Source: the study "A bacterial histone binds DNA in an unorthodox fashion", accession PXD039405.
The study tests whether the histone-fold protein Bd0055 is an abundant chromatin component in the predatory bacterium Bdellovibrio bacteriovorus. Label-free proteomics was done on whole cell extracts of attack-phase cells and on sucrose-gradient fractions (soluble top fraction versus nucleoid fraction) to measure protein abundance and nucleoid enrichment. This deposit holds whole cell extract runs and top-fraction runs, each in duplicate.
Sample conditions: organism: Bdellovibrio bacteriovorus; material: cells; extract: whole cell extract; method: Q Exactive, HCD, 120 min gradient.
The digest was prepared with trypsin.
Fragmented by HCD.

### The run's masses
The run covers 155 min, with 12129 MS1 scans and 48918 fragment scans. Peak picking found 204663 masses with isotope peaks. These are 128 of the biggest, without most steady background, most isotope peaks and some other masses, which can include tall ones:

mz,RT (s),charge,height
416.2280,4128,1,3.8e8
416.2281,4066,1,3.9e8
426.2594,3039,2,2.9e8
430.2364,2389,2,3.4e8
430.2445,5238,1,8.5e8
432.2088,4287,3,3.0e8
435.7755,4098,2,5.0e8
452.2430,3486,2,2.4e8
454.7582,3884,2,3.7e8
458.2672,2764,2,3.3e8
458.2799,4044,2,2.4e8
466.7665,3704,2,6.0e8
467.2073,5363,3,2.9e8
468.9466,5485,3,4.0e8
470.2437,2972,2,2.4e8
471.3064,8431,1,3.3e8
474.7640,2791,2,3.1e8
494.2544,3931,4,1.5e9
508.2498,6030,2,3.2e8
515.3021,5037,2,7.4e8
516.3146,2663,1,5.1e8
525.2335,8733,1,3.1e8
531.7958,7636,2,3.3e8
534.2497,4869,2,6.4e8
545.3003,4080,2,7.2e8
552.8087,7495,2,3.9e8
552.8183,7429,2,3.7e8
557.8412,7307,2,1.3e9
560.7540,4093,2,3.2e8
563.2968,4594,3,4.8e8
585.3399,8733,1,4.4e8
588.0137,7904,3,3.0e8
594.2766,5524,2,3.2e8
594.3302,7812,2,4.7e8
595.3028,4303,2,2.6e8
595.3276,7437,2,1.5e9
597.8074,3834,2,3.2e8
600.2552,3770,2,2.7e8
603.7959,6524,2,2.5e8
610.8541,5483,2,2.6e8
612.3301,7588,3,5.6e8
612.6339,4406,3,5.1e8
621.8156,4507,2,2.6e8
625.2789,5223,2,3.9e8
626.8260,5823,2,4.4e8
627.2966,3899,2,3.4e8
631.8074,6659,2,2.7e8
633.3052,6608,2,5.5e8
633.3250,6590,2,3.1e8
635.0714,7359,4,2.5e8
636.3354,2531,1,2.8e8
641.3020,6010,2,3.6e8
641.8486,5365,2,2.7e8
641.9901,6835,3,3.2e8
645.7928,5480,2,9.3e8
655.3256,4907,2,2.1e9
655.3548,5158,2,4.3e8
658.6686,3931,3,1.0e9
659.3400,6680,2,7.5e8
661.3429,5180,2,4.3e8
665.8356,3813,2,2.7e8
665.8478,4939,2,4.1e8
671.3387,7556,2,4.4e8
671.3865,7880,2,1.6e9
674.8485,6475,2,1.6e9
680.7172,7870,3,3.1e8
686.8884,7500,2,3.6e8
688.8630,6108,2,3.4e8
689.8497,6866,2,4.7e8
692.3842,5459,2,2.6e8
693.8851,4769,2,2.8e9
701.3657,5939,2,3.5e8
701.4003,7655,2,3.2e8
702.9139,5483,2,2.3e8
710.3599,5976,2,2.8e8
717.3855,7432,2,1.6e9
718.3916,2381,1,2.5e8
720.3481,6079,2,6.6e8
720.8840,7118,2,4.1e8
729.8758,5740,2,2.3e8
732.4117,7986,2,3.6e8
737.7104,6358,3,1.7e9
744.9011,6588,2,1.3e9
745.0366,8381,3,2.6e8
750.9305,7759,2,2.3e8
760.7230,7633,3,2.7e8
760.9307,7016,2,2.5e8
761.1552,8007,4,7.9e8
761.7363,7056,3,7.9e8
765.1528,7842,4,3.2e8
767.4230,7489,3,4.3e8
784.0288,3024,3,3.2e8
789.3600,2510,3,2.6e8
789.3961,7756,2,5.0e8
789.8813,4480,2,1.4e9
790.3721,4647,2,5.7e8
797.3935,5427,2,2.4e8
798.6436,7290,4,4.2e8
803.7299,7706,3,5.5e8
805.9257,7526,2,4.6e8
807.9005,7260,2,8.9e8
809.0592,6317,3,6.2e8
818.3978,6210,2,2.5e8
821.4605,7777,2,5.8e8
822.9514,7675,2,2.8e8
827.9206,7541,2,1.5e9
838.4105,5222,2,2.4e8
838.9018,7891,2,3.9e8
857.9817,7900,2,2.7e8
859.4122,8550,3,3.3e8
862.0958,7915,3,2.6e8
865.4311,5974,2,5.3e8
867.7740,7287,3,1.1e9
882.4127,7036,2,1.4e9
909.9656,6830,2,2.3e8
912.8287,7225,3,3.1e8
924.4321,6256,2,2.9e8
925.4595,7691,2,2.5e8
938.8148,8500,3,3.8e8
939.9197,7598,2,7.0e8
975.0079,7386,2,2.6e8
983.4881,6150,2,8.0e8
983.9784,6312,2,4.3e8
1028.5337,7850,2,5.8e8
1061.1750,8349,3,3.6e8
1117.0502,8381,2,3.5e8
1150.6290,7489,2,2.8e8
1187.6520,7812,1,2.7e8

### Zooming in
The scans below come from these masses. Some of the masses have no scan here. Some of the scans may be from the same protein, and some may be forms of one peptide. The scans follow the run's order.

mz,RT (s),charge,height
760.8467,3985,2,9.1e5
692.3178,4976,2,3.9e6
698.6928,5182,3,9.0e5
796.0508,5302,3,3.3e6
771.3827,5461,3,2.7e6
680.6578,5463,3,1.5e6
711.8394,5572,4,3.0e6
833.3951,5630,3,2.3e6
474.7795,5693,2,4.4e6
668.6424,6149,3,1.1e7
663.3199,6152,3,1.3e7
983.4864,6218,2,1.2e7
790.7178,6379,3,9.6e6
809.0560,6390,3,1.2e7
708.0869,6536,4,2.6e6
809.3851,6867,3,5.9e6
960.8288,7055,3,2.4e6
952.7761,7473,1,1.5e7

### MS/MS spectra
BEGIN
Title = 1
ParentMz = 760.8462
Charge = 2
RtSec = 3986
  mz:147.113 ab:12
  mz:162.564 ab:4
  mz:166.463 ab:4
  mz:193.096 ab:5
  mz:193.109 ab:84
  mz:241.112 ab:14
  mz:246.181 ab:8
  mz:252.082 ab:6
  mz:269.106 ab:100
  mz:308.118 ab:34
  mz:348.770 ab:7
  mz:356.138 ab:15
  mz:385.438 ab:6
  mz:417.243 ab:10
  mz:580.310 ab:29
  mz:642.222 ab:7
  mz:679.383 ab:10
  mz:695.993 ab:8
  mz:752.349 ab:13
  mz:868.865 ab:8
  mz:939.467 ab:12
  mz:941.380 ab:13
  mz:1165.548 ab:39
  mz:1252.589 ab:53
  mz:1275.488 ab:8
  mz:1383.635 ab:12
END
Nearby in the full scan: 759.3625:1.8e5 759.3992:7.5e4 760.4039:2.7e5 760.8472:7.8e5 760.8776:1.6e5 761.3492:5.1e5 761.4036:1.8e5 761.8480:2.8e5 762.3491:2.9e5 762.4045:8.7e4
Annotated peaks: 147.113 (y1), 241.112 (a2), 246.181 (y2), 269.106 (b2), 356.138 (b3), 417.243 (y4), 580.310 (y5), 679.383 (y6), 752.349 (precursor-NH3^2+), 939.467 (y8), 941.380 (b8), 1165.548 (y10), 1252.589 (y11), 1275.488 (b11), 1383.635 (y12)
Assignment: HMSPEMEVYGNVK
Estimated probability: 99%
Protein: Major outer membrane protein (Bd0427, Q6MQN4)

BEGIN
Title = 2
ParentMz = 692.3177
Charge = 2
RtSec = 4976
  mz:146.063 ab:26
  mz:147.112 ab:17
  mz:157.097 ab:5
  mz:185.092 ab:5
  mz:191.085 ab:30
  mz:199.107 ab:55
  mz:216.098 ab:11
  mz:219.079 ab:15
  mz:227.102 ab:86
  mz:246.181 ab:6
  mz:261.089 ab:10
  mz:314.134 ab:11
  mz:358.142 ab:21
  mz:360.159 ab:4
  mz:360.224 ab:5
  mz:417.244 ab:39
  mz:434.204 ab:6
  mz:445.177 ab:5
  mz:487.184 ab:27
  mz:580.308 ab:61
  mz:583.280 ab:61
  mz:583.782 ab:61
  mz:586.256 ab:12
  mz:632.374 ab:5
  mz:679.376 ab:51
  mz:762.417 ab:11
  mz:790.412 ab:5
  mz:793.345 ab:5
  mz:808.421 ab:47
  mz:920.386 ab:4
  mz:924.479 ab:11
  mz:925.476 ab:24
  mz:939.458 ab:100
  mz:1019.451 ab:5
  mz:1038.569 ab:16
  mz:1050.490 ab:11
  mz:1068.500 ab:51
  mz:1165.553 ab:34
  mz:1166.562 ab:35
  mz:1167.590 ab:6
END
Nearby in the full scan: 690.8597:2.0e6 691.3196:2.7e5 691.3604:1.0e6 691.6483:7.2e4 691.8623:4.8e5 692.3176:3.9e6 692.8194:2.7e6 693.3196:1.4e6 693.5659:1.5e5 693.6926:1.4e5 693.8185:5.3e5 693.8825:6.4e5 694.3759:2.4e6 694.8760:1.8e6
Relative to scan 1, the neutral mass is about 137.06 Da lighter. The peaks in common include that scan's y1, y2, y4, y5, y6, y8 and y10. Shifted by that mass: that scan's b3 to 219.079 (b2 here).
Annotated peaks: 147.112 (y1), 157.097 (internal SP-CO), 185.092 (internal SP), 191.085 (a2), 199.107 (internal PE-CO), 219.079 (b2), 227.102 (internal PE), 246.181 (y2), 261.089 (internal EM), 314.134 (internal SPE), 358.142 (internal PEM), 360.159 (internal MEV), 360.224 (y3), 417.244 (y4), 434.204 (internal VYGN), 445.177 (b4), 487.184 (internal PEME), 580.308 (y5), 583.280 (y10^2+), 583.782 (y10^2+ iso1), 586.256 (internal PEMEV), 679.376 (y6), 790.412 (y7-H2O), 808.421 (y7), 939.458 (y8), 1050.490 (y9-H2O), 1068.500 (y9), 1165.553 (y10), 1166.562 (y10 iso1)
Assignment: MSPEMEVYGNVK
Estimated probability: 99%
Protein: Major outer membrane protein (Bd0427, Q6MQN4)

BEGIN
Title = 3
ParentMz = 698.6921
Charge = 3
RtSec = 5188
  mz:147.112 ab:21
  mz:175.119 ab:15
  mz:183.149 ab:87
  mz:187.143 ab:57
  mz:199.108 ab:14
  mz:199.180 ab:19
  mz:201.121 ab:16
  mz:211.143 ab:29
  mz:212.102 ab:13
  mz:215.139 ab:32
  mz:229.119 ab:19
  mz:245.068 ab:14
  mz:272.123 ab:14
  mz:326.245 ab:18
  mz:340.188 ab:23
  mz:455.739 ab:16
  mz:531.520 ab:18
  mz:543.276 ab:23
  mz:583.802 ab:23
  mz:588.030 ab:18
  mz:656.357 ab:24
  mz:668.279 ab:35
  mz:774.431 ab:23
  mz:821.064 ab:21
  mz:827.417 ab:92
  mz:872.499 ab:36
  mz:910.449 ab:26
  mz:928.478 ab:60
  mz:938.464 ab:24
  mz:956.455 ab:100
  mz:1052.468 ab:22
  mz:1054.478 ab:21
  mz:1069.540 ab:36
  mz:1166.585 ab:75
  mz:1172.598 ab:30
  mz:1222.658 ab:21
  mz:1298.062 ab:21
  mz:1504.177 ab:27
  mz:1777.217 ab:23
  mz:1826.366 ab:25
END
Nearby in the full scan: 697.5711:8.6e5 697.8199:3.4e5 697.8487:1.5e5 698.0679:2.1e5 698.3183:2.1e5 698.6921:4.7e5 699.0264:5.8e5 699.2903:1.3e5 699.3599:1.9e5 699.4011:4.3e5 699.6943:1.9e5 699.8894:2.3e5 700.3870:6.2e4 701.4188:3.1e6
Annotated peaks: 147.112 (y1), 199.108 (y3^2+), 201.121 (internal VE-CO), 211.143 (b2-NH3), 229.119 (internal VE), 340.188 (b3-NH3), 455.739 (b9-H2O^2+), 543.276 (b5), 583.802 (y10^2+), 656.357 (b6), 827.417 (b8), 910.449 (b9-H2O), 928.478 (b9), 938.464 (y8-H2O), 956.455 (y8), 1069.540 (y9), 1166.585 (y10)
Assignment: KVEADLNGTPIEVETTSYK
Estimated probability: 90%
Protein: Major outer membrane protein (Bd0427, Q6MQN4)

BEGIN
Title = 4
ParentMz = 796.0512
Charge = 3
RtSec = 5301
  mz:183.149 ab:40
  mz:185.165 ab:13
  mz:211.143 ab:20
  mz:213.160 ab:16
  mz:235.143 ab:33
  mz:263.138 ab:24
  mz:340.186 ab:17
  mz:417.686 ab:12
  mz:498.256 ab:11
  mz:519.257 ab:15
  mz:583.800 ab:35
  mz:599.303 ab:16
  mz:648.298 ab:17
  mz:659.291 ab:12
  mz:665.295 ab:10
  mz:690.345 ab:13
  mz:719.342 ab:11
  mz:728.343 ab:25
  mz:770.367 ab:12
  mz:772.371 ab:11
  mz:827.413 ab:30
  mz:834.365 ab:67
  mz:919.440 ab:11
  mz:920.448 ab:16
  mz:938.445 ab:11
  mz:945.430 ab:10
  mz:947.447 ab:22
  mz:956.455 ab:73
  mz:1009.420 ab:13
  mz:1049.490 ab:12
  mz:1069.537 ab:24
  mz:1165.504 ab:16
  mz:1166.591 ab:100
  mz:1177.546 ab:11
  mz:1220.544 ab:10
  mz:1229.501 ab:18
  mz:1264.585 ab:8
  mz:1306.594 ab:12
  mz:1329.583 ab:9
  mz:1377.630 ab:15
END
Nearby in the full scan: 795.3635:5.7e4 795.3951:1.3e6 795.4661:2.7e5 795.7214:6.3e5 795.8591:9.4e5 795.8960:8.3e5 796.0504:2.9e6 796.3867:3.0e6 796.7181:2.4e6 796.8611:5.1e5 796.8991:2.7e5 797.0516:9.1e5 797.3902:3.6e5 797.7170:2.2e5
Annotated peaks: 183.149 (internal PI-CO), 211.143 (internal PI), 340.186 (internal PIE), 498.256 (y4), 583.800 (y10^2+), 599.303 (y5), 728.343 (y6), 827.413 (y7), 938.445 (y8-H2O), 956.455 (y8), 1069.537 (y9), 1166.591 (y10), 1220.544 (b11)
Assignment: M[+15.9949]SK[+58.0055]VEADLNGTPIEVETTSYK
Estimated probability: 35%
Protein: Major outer membrane protein (Bd0427, Q6MQN4), if the peptide is right

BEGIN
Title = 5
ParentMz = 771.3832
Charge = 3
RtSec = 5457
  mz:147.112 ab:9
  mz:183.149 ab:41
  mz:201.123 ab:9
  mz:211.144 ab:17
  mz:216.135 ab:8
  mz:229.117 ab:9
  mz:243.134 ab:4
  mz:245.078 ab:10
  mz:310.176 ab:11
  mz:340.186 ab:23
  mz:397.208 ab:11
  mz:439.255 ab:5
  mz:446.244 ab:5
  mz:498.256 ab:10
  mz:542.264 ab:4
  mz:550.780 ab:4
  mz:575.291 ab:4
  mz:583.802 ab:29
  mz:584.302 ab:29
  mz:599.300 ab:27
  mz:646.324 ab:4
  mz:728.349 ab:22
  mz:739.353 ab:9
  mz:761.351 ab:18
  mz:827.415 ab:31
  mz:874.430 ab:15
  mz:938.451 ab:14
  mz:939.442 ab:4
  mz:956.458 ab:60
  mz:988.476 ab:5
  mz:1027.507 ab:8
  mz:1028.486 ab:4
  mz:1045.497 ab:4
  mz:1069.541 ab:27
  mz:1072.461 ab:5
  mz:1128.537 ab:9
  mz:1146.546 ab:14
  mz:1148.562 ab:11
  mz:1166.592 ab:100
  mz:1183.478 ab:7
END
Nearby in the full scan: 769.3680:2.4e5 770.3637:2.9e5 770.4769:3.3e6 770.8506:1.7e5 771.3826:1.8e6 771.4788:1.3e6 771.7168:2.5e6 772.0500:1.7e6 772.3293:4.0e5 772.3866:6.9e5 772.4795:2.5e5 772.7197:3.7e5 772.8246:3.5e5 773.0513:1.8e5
Relative to scan 3, this peptide measures about 218.07 Da heavier. Recurring here: that scan's y1, y8, y9, y10 and y10^2+. Moved by the same mass: that scan's b5 to 761.351 (b7 here), b6 to 874.430 (b8 here), b8 to 1045.497 (b10 here), b9 to 1146.546 (b11 here).
Annotated peaks: 147.112 (y1), 183.149 (internal PI-CO), 201.123 (internal VE-CO), 211.144 (internal PI), 216.135 (internal SK), 229.117 (internal VE), 243.134 (internal IE), 310.176 (y2), 340.186 (internal PIE), 397.208 (y3), 439.255 (internal PIEV), 446.244 (b4), 498.256 (y4), 575.291 (b5), 583.802 (y10^2+), 584.302 (y10^2+ iso1), 599.300 (y5), 646.324 (b6), 728.349 (y6), 761.351 (b7), 827.415 (y7), 874.430 (b8), 938.451 (y8-H2O), 956.458 (y8), 988.476 (b9), 1045.497 (b10), 1069.541 (y9), 1128.537 (b11-H2O), 1146.546 (b11), 1166.592 (y10)
Assignment: MSKVEADLNGTPIEVETTSYK
Estimated probability: 99%
Protein: Major outer membrane protein (Bd0427, Q6MQN4)

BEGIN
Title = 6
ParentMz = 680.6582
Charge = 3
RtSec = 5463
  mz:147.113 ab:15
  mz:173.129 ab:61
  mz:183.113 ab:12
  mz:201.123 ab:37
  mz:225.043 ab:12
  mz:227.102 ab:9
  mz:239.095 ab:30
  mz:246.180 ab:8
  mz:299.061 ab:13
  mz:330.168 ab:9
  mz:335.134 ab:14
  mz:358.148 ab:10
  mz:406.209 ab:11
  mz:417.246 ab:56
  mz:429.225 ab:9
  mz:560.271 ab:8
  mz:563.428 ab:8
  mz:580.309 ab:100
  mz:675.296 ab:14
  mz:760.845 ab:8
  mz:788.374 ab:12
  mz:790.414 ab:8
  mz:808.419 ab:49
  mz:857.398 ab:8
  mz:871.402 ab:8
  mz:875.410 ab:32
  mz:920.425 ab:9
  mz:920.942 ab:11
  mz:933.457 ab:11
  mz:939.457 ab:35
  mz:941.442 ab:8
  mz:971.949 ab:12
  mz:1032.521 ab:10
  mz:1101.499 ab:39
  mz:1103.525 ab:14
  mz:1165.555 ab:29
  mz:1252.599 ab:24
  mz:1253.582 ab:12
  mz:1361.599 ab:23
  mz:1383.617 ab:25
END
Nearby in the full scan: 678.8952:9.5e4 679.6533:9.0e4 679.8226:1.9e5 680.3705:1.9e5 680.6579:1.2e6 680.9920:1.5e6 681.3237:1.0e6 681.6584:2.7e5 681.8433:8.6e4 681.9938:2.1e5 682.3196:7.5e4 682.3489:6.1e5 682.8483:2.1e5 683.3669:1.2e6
Against scan 1, the neutral mass is about 519.27 Da heavier. Shared peaks include that scan's y1, y2, y4, y5, y8, y10, y11 and y12. Shifted by that mass: scan 1's b2 to 788.374 (b7 here), b3 to 875.410 (b8 here).
Annotated peaks: 147.113 (y1), 173.129 (a2), 183.113 (b2-H2O), 201.123 (b2), 227.102 (internal PE), 246.180 (y2), 335.134 (internal YGN), 358.148 (internal GYH), 417.246 (y4), 580.309 (y5), 760.845 (y13^2+), 788.374 (b7), 790.414 (y7-H2O), 808.419 (y7), 857.398 (b8-H2O), 875.410 (b8), 920.425 (y16^2+), 939.457 (y8), 1101.499 (b10), 1165.555 (y10), 1252.599 (y11), 1361.599 (b12), 1383.617 (y12)
Assignment: VTVGYHMSPEMEVYGNVK
Estimated probability: 99%
Protein: Major outer membrane protein (Bd0427, Q6MQN4)

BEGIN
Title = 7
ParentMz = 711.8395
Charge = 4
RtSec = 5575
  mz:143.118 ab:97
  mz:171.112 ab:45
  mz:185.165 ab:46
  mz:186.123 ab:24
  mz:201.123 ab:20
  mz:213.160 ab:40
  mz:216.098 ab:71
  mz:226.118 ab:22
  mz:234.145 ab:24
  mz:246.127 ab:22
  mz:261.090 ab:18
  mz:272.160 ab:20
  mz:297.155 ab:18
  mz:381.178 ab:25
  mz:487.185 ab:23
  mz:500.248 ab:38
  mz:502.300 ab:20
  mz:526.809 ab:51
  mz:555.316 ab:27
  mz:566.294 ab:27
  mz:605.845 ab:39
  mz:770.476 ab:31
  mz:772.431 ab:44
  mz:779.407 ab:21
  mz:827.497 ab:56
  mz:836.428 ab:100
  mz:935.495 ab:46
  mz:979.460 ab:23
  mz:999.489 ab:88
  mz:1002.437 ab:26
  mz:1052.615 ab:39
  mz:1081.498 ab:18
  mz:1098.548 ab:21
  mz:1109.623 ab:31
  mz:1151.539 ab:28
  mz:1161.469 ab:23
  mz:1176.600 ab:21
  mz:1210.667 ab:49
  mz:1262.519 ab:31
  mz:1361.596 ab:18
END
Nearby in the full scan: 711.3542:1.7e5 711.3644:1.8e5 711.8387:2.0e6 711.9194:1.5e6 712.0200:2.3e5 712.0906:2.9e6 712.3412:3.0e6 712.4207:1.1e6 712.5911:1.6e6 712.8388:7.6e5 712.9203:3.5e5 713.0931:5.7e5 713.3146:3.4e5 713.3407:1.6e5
Annotated peaks: 143.118 (a2), 171.112 (b2), 234.145 (y2), 272.160 (b3), 381.178 (y3), 487.185 (internal PEME), 500.248 (y8^2+), 502.300 (y4-CH4SO), 566.294 (y4), 772.431 (y7-CH4SO), 779.407 (y6), 836.428 (y7), 935.495 (y8-CH4SO), 999.489 (y8), 1098.548 (y9)
Assignment: GLTNVTVGYHMSPEMEVYGNVK[+57.0215]M[+15.9949]SK
Estimated probability: 40%
Protein: Major outer membrane protein (Bd0427, Q6MQN4), if the peptide is right

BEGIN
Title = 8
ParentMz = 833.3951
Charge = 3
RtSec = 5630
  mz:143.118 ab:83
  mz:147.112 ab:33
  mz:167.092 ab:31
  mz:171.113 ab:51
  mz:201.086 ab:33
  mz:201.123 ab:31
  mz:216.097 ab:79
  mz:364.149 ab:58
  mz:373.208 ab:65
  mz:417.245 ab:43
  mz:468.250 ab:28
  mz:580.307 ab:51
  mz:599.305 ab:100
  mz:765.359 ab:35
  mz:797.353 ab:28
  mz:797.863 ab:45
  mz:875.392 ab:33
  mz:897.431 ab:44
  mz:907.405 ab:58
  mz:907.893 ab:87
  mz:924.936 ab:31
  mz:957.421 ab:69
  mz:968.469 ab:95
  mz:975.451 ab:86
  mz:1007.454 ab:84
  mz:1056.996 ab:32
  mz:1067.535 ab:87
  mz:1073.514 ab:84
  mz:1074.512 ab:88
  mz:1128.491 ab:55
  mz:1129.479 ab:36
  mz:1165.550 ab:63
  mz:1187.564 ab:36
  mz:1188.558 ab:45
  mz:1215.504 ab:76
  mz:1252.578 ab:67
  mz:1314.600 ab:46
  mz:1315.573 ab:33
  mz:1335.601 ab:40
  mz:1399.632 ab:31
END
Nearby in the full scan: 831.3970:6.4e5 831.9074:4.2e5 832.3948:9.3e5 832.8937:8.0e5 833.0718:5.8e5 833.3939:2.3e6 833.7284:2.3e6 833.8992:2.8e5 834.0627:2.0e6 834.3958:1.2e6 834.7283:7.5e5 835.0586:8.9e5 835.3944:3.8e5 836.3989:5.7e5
Against scan 6, this peptide measures about 458.21 Da heavier. The peaks in common include scan 6's y1, y4, y5, y10 and y11.
Annotated peaks: 143.118 (a2), 147.112 (y1), 171.113 (b2), 417.245 (y4), 468.250 (b5-NH3), 580.307 (y5), 765.359 (y13-CH4SO^2+), 797.353 (y13^2+), 875.392 (y15-CH4SO^2+), 907.405 (y15^2+), 975.451 (y17-CH4SO^2+), 1007.454 (y17^2+), 1056.996 (y18^2+), 1165.550 (y10), 1252.578 (y11), 1399.632 (y12)
Assignment: GLTNVTVGYH[+57.0215]M[+15.9949]SPEMEVYGNVK
Estimated probability: 90%
Protein: Major outer membrane protein (Bd0427, Q6MQN4)

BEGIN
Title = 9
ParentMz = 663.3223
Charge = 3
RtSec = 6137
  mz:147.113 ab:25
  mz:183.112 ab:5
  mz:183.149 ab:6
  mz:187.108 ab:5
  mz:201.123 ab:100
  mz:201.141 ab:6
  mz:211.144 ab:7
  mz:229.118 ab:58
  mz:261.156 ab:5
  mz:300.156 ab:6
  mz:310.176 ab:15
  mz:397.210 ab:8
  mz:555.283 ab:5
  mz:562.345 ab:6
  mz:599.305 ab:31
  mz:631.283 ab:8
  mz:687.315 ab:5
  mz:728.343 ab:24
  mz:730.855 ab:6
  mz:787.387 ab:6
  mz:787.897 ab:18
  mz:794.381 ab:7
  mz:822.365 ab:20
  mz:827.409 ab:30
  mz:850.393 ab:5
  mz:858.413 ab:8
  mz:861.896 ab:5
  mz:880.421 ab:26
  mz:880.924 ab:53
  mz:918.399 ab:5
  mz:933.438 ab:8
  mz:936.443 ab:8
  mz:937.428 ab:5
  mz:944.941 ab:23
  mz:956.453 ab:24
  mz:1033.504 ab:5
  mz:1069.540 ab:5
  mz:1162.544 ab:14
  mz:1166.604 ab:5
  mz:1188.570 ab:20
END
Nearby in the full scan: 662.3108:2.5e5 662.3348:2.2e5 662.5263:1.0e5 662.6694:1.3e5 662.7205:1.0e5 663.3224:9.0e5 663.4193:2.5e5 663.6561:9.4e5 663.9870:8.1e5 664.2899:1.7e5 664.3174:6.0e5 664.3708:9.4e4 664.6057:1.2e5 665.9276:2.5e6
Annotated peaks: no ion series assigned
Assignment: no confident match

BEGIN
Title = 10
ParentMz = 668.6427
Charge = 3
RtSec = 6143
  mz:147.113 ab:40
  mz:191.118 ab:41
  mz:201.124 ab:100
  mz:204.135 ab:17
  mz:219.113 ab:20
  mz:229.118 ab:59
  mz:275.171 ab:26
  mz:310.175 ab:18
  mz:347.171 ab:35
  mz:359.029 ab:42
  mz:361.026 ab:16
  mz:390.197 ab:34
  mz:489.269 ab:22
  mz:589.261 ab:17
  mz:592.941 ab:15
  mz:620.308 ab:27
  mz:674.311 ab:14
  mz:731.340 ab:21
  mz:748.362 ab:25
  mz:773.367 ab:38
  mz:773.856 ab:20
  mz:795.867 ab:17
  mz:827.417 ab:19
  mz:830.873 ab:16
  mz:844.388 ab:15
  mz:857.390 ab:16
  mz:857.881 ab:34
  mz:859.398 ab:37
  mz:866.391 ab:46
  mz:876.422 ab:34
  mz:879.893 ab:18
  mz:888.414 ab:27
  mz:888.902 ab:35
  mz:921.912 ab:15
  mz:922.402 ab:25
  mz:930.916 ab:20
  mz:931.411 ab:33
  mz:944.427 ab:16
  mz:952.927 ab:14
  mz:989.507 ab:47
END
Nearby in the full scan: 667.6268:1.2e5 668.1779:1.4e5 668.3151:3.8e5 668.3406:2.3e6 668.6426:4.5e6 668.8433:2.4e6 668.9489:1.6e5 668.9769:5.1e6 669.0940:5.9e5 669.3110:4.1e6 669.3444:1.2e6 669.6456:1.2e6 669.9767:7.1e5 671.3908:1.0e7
Annotated peaks: 147.113 (y1), 201.124 (a2), 229.118 (b2), 310.175 (y2), 827.417 (y7), 879.893 (y16-NH3^2+), 952.927 (y17^2+)
Assignment: VEADLNGTPIEVETTSYK with a calcium ion in place of two protons (+37.947 Da); the site is not settled
Estimated probability: 40%
Protein: Major outer membrane protein (Bd0427, Q6MQN4), if the peptide is right

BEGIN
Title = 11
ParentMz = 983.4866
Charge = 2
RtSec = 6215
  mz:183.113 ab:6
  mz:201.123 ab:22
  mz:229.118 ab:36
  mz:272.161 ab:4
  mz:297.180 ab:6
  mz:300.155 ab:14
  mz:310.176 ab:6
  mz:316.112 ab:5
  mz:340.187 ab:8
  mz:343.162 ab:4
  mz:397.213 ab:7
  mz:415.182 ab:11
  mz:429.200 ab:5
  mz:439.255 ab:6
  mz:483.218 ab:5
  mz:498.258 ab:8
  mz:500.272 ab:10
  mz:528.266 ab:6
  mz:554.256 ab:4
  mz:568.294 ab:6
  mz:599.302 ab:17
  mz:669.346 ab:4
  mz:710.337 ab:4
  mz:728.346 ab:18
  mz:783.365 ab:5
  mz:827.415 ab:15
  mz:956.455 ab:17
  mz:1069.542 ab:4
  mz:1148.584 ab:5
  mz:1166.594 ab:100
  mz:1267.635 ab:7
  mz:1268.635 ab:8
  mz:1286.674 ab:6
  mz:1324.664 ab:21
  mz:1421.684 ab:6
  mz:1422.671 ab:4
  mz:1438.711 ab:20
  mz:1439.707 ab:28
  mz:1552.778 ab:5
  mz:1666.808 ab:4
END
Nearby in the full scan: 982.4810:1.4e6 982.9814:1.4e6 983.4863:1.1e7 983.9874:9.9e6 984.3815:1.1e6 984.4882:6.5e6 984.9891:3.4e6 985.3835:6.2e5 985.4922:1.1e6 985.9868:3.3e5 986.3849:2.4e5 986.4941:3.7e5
Relative to scan 3, the neutral mass is about 128.10 Da lighter. Shared peaks include scan 3's y8, y9 and y10. Moved by the same mass: scan 3's b5 to 415.182 (b4 here), b6 to 528.266 (b5 here).
Annotated peaks: 201.123 (a2), 229.118 (b2), 272.161 (a3), 300.155 (b3), 310.176 (y2), 316.112 (internal EAD), 340.187 (internal PIE), 343.162 (internal DLN), 415.182 (b4), 429.200 (internal EADL), 439.255 (internal PIEV), 498.258 (y4), 500.272 (a5), 528.266 (b5), 568.294 (internal PIEVE), 599.302 (y5), 669.346 (internal PIEVET), 710.337 (y6-H2O), 728.346 (y6), 827.415 (y7), 956.455 (y8), 1069.542 (y9), 1148.584 (y10-H2O), 1166.594 (y10), 1267.635 (y11), 1268.635 (y11 iso1), 1324.664 (y12), 1421.684 (y13-NH3), 1438.711 (y13), 1439.707 (y13 iso1), 1666.808 (y15)
Assignment: VEADLNGTPIEVETTSYK
Estimated probability: 99%
Protein: Major outer membrane protein (Bd0427, Q6MQN4)

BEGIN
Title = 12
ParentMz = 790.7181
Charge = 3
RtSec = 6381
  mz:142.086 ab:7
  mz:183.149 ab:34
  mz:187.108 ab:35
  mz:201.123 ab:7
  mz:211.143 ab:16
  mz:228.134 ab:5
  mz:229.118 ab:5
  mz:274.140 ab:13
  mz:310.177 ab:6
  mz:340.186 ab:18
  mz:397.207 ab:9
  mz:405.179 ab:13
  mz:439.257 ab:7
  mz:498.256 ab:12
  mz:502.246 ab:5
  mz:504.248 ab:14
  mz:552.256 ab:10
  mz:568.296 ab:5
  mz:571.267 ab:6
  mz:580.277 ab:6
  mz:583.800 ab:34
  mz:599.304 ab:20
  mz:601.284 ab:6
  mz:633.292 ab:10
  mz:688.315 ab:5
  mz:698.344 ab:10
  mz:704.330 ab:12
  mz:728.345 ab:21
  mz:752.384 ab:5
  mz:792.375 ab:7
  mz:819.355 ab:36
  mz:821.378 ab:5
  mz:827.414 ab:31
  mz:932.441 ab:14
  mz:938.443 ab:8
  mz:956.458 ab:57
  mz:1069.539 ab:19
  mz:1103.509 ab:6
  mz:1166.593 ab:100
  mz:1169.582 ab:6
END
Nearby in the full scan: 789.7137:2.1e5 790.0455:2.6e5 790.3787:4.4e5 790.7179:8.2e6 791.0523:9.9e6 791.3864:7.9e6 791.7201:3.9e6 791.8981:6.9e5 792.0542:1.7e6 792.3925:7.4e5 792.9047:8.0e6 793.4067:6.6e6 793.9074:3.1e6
Against scan 5, the neutral mass is about 58.00 Da heavier. The peaks in common include that scan's y4, y5, y6, y7, y8, y9, y10 and y10^2+. Moved by the same mass: scan 5's b4 to 504.248, b5 to 633.292, b6 to 704.330, b7 to 819.355, b8 to 932.441.
Annotated peaks: 183.149 (internal PI-CO), 201.123 (internal VE-CO), 211.143 (internal PI), 228.134 (internal LN), 229.118 (internal VE), 274.140 (internal SK[+58.0055]), 310.177 (y2), 340.186 (internal PIE), 397.207 (y3), 405.179 (b3), 439.257 (internal PIEV), 498.256 (y4), 504.248 (b4), 552.256 (b10^2+), 568.296 (internal PIEVE), 583.800 (y10^2+), 599.304 (y5), 633.292 (b5), 704.330 (b6), 728.345 (y6), 819.355 (b7), 827.414 (y7), 932.441 (b8), 938.443 (y8-H2O), 956.458 (y8), 1069.539 (y9), 1103.509 (b10), 1166.593 (y10)
Assignment: MSK[+58.0055]VEADLNGTPIEVETTSYK
Estimated probability: 70%
Protein: Major outer membrane protein (Bd0427, Q6MQN4), if the peptide is right

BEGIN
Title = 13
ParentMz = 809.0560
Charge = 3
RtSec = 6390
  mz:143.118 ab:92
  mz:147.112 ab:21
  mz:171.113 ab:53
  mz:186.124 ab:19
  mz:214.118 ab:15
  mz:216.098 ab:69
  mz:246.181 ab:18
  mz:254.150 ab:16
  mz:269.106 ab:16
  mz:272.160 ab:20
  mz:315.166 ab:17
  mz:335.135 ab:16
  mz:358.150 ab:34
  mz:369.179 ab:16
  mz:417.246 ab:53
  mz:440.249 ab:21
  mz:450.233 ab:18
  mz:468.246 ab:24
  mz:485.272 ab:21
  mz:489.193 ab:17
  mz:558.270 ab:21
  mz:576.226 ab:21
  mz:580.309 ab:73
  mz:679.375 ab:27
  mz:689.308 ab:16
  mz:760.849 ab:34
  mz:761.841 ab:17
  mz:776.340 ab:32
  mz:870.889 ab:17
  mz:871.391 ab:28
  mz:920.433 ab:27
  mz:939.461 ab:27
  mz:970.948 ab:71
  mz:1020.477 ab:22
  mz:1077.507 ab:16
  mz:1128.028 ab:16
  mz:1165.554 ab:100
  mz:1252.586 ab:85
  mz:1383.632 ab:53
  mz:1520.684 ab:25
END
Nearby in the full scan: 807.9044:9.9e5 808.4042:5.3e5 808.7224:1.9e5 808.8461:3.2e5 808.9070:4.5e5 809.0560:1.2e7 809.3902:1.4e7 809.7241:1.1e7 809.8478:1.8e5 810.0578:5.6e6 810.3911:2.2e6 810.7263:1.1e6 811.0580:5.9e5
Relative to scan 8, this peptide measures about 73.02 Da lighter. The peaks in common include that scan's b2, y1, y4, y5, y10 and y11. Moved by the same mass, divided by the ion's charge: scan 8's y13^2+ to 760.849, y15^2+ to 870.889, y17^2+ to 970.948, y18^2+ to 1020.477.
Annotated peaks: 143.118 (a2), 147.112 (y1), 171.113 (b2), 186.124 (internal NV-CO), 214.118 (internal NV), 216.098 (internal TN), 246.181 (y2), 254.150 (b3-H2O), 269.106 (internal HM), 272.160 (b3), 315.166 (internal TNV), 335.135 (internal YGN), 358.150 (internal GYH), 369.179 (b4-NH3), 417.246 (y4), 468.246 (b5-NH3), 485.272 (b5), 489.193 (internal GYHM), 580.309 (y5), 679.375 (y6), 760.849 (y13^2+), 870.889 (y15^2+), 871.391 (y15^2+ iso1), 920.433 (y16^2+), 939.461 (y8), 970.948 (y17^2+), 1020.477 (y18^2+), 1077.507 (y19^2+), 1128.028 (y20^2+), 1165.554 (y10), 1252.586 (y11), 1383.632 (y12), 1520.684 (y13)
Assignment: GLTNVTVGYHMSPEMEVYGNVK
Estimated probability: 99%
Protein: Major outer membrane protein (Bd0427, Q6MQN4)

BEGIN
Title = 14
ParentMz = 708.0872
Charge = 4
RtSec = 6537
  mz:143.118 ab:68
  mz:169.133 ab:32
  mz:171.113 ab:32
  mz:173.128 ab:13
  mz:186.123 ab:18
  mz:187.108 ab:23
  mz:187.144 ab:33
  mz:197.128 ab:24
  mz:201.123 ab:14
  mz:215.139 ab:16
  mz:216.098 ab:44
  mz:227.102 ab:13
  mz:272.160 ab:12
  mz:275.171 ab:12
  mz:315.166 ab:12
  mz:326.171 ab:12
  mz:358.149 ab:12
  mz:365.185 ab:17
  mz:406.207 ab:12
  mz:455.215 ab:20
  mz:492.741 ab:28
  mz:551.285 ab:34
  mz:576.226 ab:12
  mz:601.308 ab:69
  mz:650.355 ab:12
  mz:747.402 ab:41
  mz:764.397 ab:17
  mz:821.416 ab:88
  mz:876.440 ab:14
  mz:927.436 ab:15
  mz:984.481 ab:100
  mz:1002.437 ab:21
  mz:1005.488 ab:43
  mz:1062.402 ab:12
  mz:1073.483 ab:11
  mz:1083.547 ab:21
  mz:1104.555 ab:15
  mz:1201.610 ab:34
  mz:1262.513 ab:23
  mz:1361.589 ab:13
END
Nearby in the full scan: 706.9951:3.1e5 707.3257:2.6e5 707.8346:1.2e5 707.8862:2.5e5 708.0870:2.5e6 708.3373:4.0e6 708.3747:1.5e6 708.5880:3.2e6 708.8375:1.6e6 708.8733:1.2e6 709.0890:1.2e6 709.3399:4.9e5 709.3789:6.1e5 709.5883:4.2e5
Annotated peaks: 143.118 (a2), 171.113 (b2), 173.128 (internal VT-CO), 187.144 (internal LT-CO), 197.128 (internal LT-H2O), 201.123 (internal VT), 215.139 (internal LT), 216.098 (internal TN), 227.102 (internal PE), 272.160 (b3), 315.166 (internal TNV), 358.149 (internal GYH), 365.185 (y3), 492.741 (y8^2+), 551.285 (y4), 650.355 (y5), 764.397 (y6), 821.416 (y7), 984.481 (y8), 1083.547 (y9)
Assignment: GLTNVTVGYHMSPEMEVYGNVK[+58.0055]MSK
Estimated probability: 40%
Protein: Major outer membrane protein (Bd0427, Q6MQN4), if the peptide is right

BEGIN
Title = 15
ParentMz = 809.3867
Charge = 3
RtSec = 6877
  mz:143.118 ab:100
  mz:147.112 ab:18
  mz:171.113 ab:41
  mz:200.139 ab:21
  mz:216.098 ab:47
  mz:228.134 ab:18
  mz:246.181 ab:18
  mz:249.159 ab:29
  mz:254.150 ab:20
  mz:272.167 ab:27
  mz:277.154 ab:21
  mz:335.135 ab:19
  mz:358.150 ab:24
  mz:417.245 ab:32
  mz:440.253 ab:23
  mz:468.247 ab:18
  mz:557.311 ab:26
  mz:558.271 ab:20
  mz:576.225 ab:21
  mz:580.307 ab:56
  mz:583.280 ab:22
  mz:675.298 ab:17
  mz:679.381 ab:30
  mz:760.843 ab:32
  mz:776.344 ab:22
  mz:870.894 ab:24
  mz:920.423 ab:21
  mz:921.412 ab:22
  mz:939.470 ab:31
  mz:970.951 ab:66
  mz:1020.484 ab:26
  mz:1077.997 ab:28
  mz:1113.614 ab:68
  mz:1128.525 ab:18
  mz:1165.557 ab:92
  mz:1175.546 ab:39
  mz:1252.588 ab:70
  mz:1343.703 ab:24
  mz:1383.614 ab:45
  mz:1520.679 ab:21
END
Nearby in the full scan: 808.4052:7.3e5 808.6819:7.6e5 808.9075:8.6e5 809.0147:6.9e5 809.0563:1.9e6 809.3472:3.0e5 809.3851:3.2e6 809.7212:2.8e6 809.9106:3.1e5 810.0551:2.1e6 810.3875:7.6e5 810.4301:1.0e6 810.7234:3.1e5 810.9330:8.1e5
Compared with scan 13, the neutral mass is about 0.99 Da heavier. The peaks in common include scan 13's y11, y12, y13, y13^2+, y15^2+, y16^2+, y17^2+ and y18^2+. Shifted by that mass, divided by the ion's charge: that scan's y19^2+ to 1077.997, y20^2+ to 1128.525.
Annotated peaks: 143.118 (a2), 147.112 (y1), 171.113 (b2), 246.181 (y2), 254.150 (b3-H2O), 335.135 (internal YGN), 358.150 (internal GYH), 417.245 (y4), 468.247 (b5-H2O), 580.307 (y5), 583.280 (y10^2+), 679.381 (y6), 760.843 (y13^2+), 870.894 (y15^2+), 920.423 (y16^2+), 939.470 (y8), 970.951 (y17^2+), 1020.484 (y18^2+), 1077.997 (y19^2+), 1128.525 (y20^2+), 1165.557 (y10), 1252.588 (y11), 1383.614 (y12), 1520.679 (y13)
Assignment: GLTN[+0.9840]VTVGYHMSPEMEVYGNVK
Estimated probability: 95%
Protein: Major outer membrane protein (Bd0427, Q6MQN4)

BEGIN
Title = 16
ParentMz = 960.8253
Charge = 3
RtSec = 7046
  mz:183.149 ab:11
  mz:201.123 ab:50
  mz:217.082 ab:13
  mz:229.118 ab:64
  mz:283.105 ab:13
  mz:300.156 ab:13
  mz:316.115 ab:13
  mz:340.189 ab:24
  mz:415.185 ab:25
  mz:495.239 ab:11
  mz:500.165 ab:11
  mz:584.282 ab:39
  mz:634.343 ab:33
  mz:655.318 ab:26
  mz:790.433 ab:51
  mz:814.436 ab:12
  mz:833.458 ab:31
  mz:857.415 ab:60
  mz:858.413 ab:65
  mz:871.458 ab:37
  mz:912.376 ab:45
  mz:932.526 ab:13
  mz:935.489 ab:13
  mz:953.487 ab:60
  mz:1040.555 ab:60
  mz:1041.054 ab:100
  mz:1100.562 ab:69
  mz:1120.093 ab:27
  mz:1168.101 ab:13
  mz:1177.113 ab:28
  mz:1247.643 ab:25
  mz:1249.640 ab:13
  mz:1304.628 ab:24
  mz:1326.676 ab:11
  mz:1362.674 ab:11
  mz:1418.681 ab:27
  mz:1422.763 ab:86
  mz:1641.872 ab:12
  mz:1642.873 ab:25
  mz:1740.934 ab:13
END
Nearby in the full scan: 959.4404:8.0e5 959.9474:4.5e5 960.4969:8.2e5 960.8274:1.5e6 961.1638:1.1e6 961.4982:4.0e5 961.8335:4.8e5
Relative to scan 11, the neutral mass is about 914.50 Da heavier. The peaks in common include that scan's b2, b3 and b4.
Annotated peaks: 201.123 (a2), 229.118 (b2), 300.156 (b3), 316.115 (internal EAD), 340.189 (internal PIE), 415.185 (b4), 833.458 (y8), 932.526 (y9), 935.489 (y17^2+), 1040.555 (y19^2+), 1041.054 (y19^2+ iso1), 1168.101 (y22-H2O^2+), 1177.113 (y22^2+), 1326.676 (y25^2+), 1641.872 (y15), 1740.934 (y16)
Assignment: VEADLN[+0.9840]GTPIEVETTSYKVGMVNTLAK
Estimated probability: 90%
Protein: Major outer membrane protein (Bd0427, Q6MQN4)

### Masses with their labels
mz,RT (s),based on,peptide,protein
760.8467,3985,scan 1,HMSPEMEVYGNVK,Major outer membrane protein (Q6MQN4)
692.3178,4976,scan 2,MSPEMEVYGNVK,Major outer membrane protein (Q6MQN4)
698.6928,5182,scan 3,KVEADLNGTPIEVETTSYK,Major outer membrane protein (Q6MQN4)
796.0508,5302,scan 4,M[+15.9949]SK[+58.0055]VEADLNGTPIEVETTSYK (only a guess),"Major outer membrane protein (Q6MQN4), if the peptide is right"
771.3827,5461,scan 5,MSKVEADLNGTPIEVETTSYK,Major outer membrane protein (Q6MQN4)
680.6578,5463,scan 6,VTVGYHMSPEMEVYGNVK,Major outer membrane protein (Q6MQN4)
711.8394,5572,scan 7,GLTNVTVGYHMSPEMEVYGNVK[+57.0215]M[+15.9949]SK (only a guess),"Major outer membrane protein (Q6MQN4), if the peptide is right"
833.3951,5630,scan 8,GLTNVTVGYH[+57.0215]M[+15.9949]SPEMEVYGNVK,Major outer membrane protein (Q6MQN4)
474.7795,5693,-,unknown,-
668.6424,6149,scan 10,"VEADLNGTPIEVETTSYK, carrying a calcium ion in place of two protons (+37.947 Da) at an undetermined site (only a guess)","Major outer membrane protein (Q6MQN4), if the peptide is right"
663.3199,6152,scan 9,unknown,-
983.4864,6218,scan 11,VEADLNGTPIEVETTSYK,Major outer membrane protein (Q6MQN4)
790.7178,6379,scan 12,MSK[+58.0055]VEADLNGTPIEVETTSYK (uncertain),"Major outer membrane protein (Q6MQN4), if the peptide is right"
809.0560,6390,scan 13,GLTNVTVGYHMSPEMEVYGNVK,Major outer membrane protein (Q6MQN4)
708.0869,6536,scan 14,GLTNVTVGYHMSPEMEVYGNVK[+58.0055]MSK (only a guess),"Major outer membrane protein (Q6MQN4), if the peptide is right"
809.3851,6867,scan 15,GLTN[+0.9840]VTVGYHMSPEMEVYGNVK,Major outer membrane protein (Q6MQN4)
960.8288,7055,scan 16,VEADLN[+0.9840]GTPIEVETTSYKVGMVNTLAK,Major outer membrane protein (Q6MQN4)
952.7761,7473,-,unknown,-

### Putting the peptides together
- Scans 1, 2, 3, 5, 6, 8, 11, 13, 15 and 16: 8 peptides of Major outer membrane protein (Bd0427, Q6MQN4). These scans cover residues 191-242 of its 353 residues. Scans 4, 7, 10, 12 and 14 may belong here too.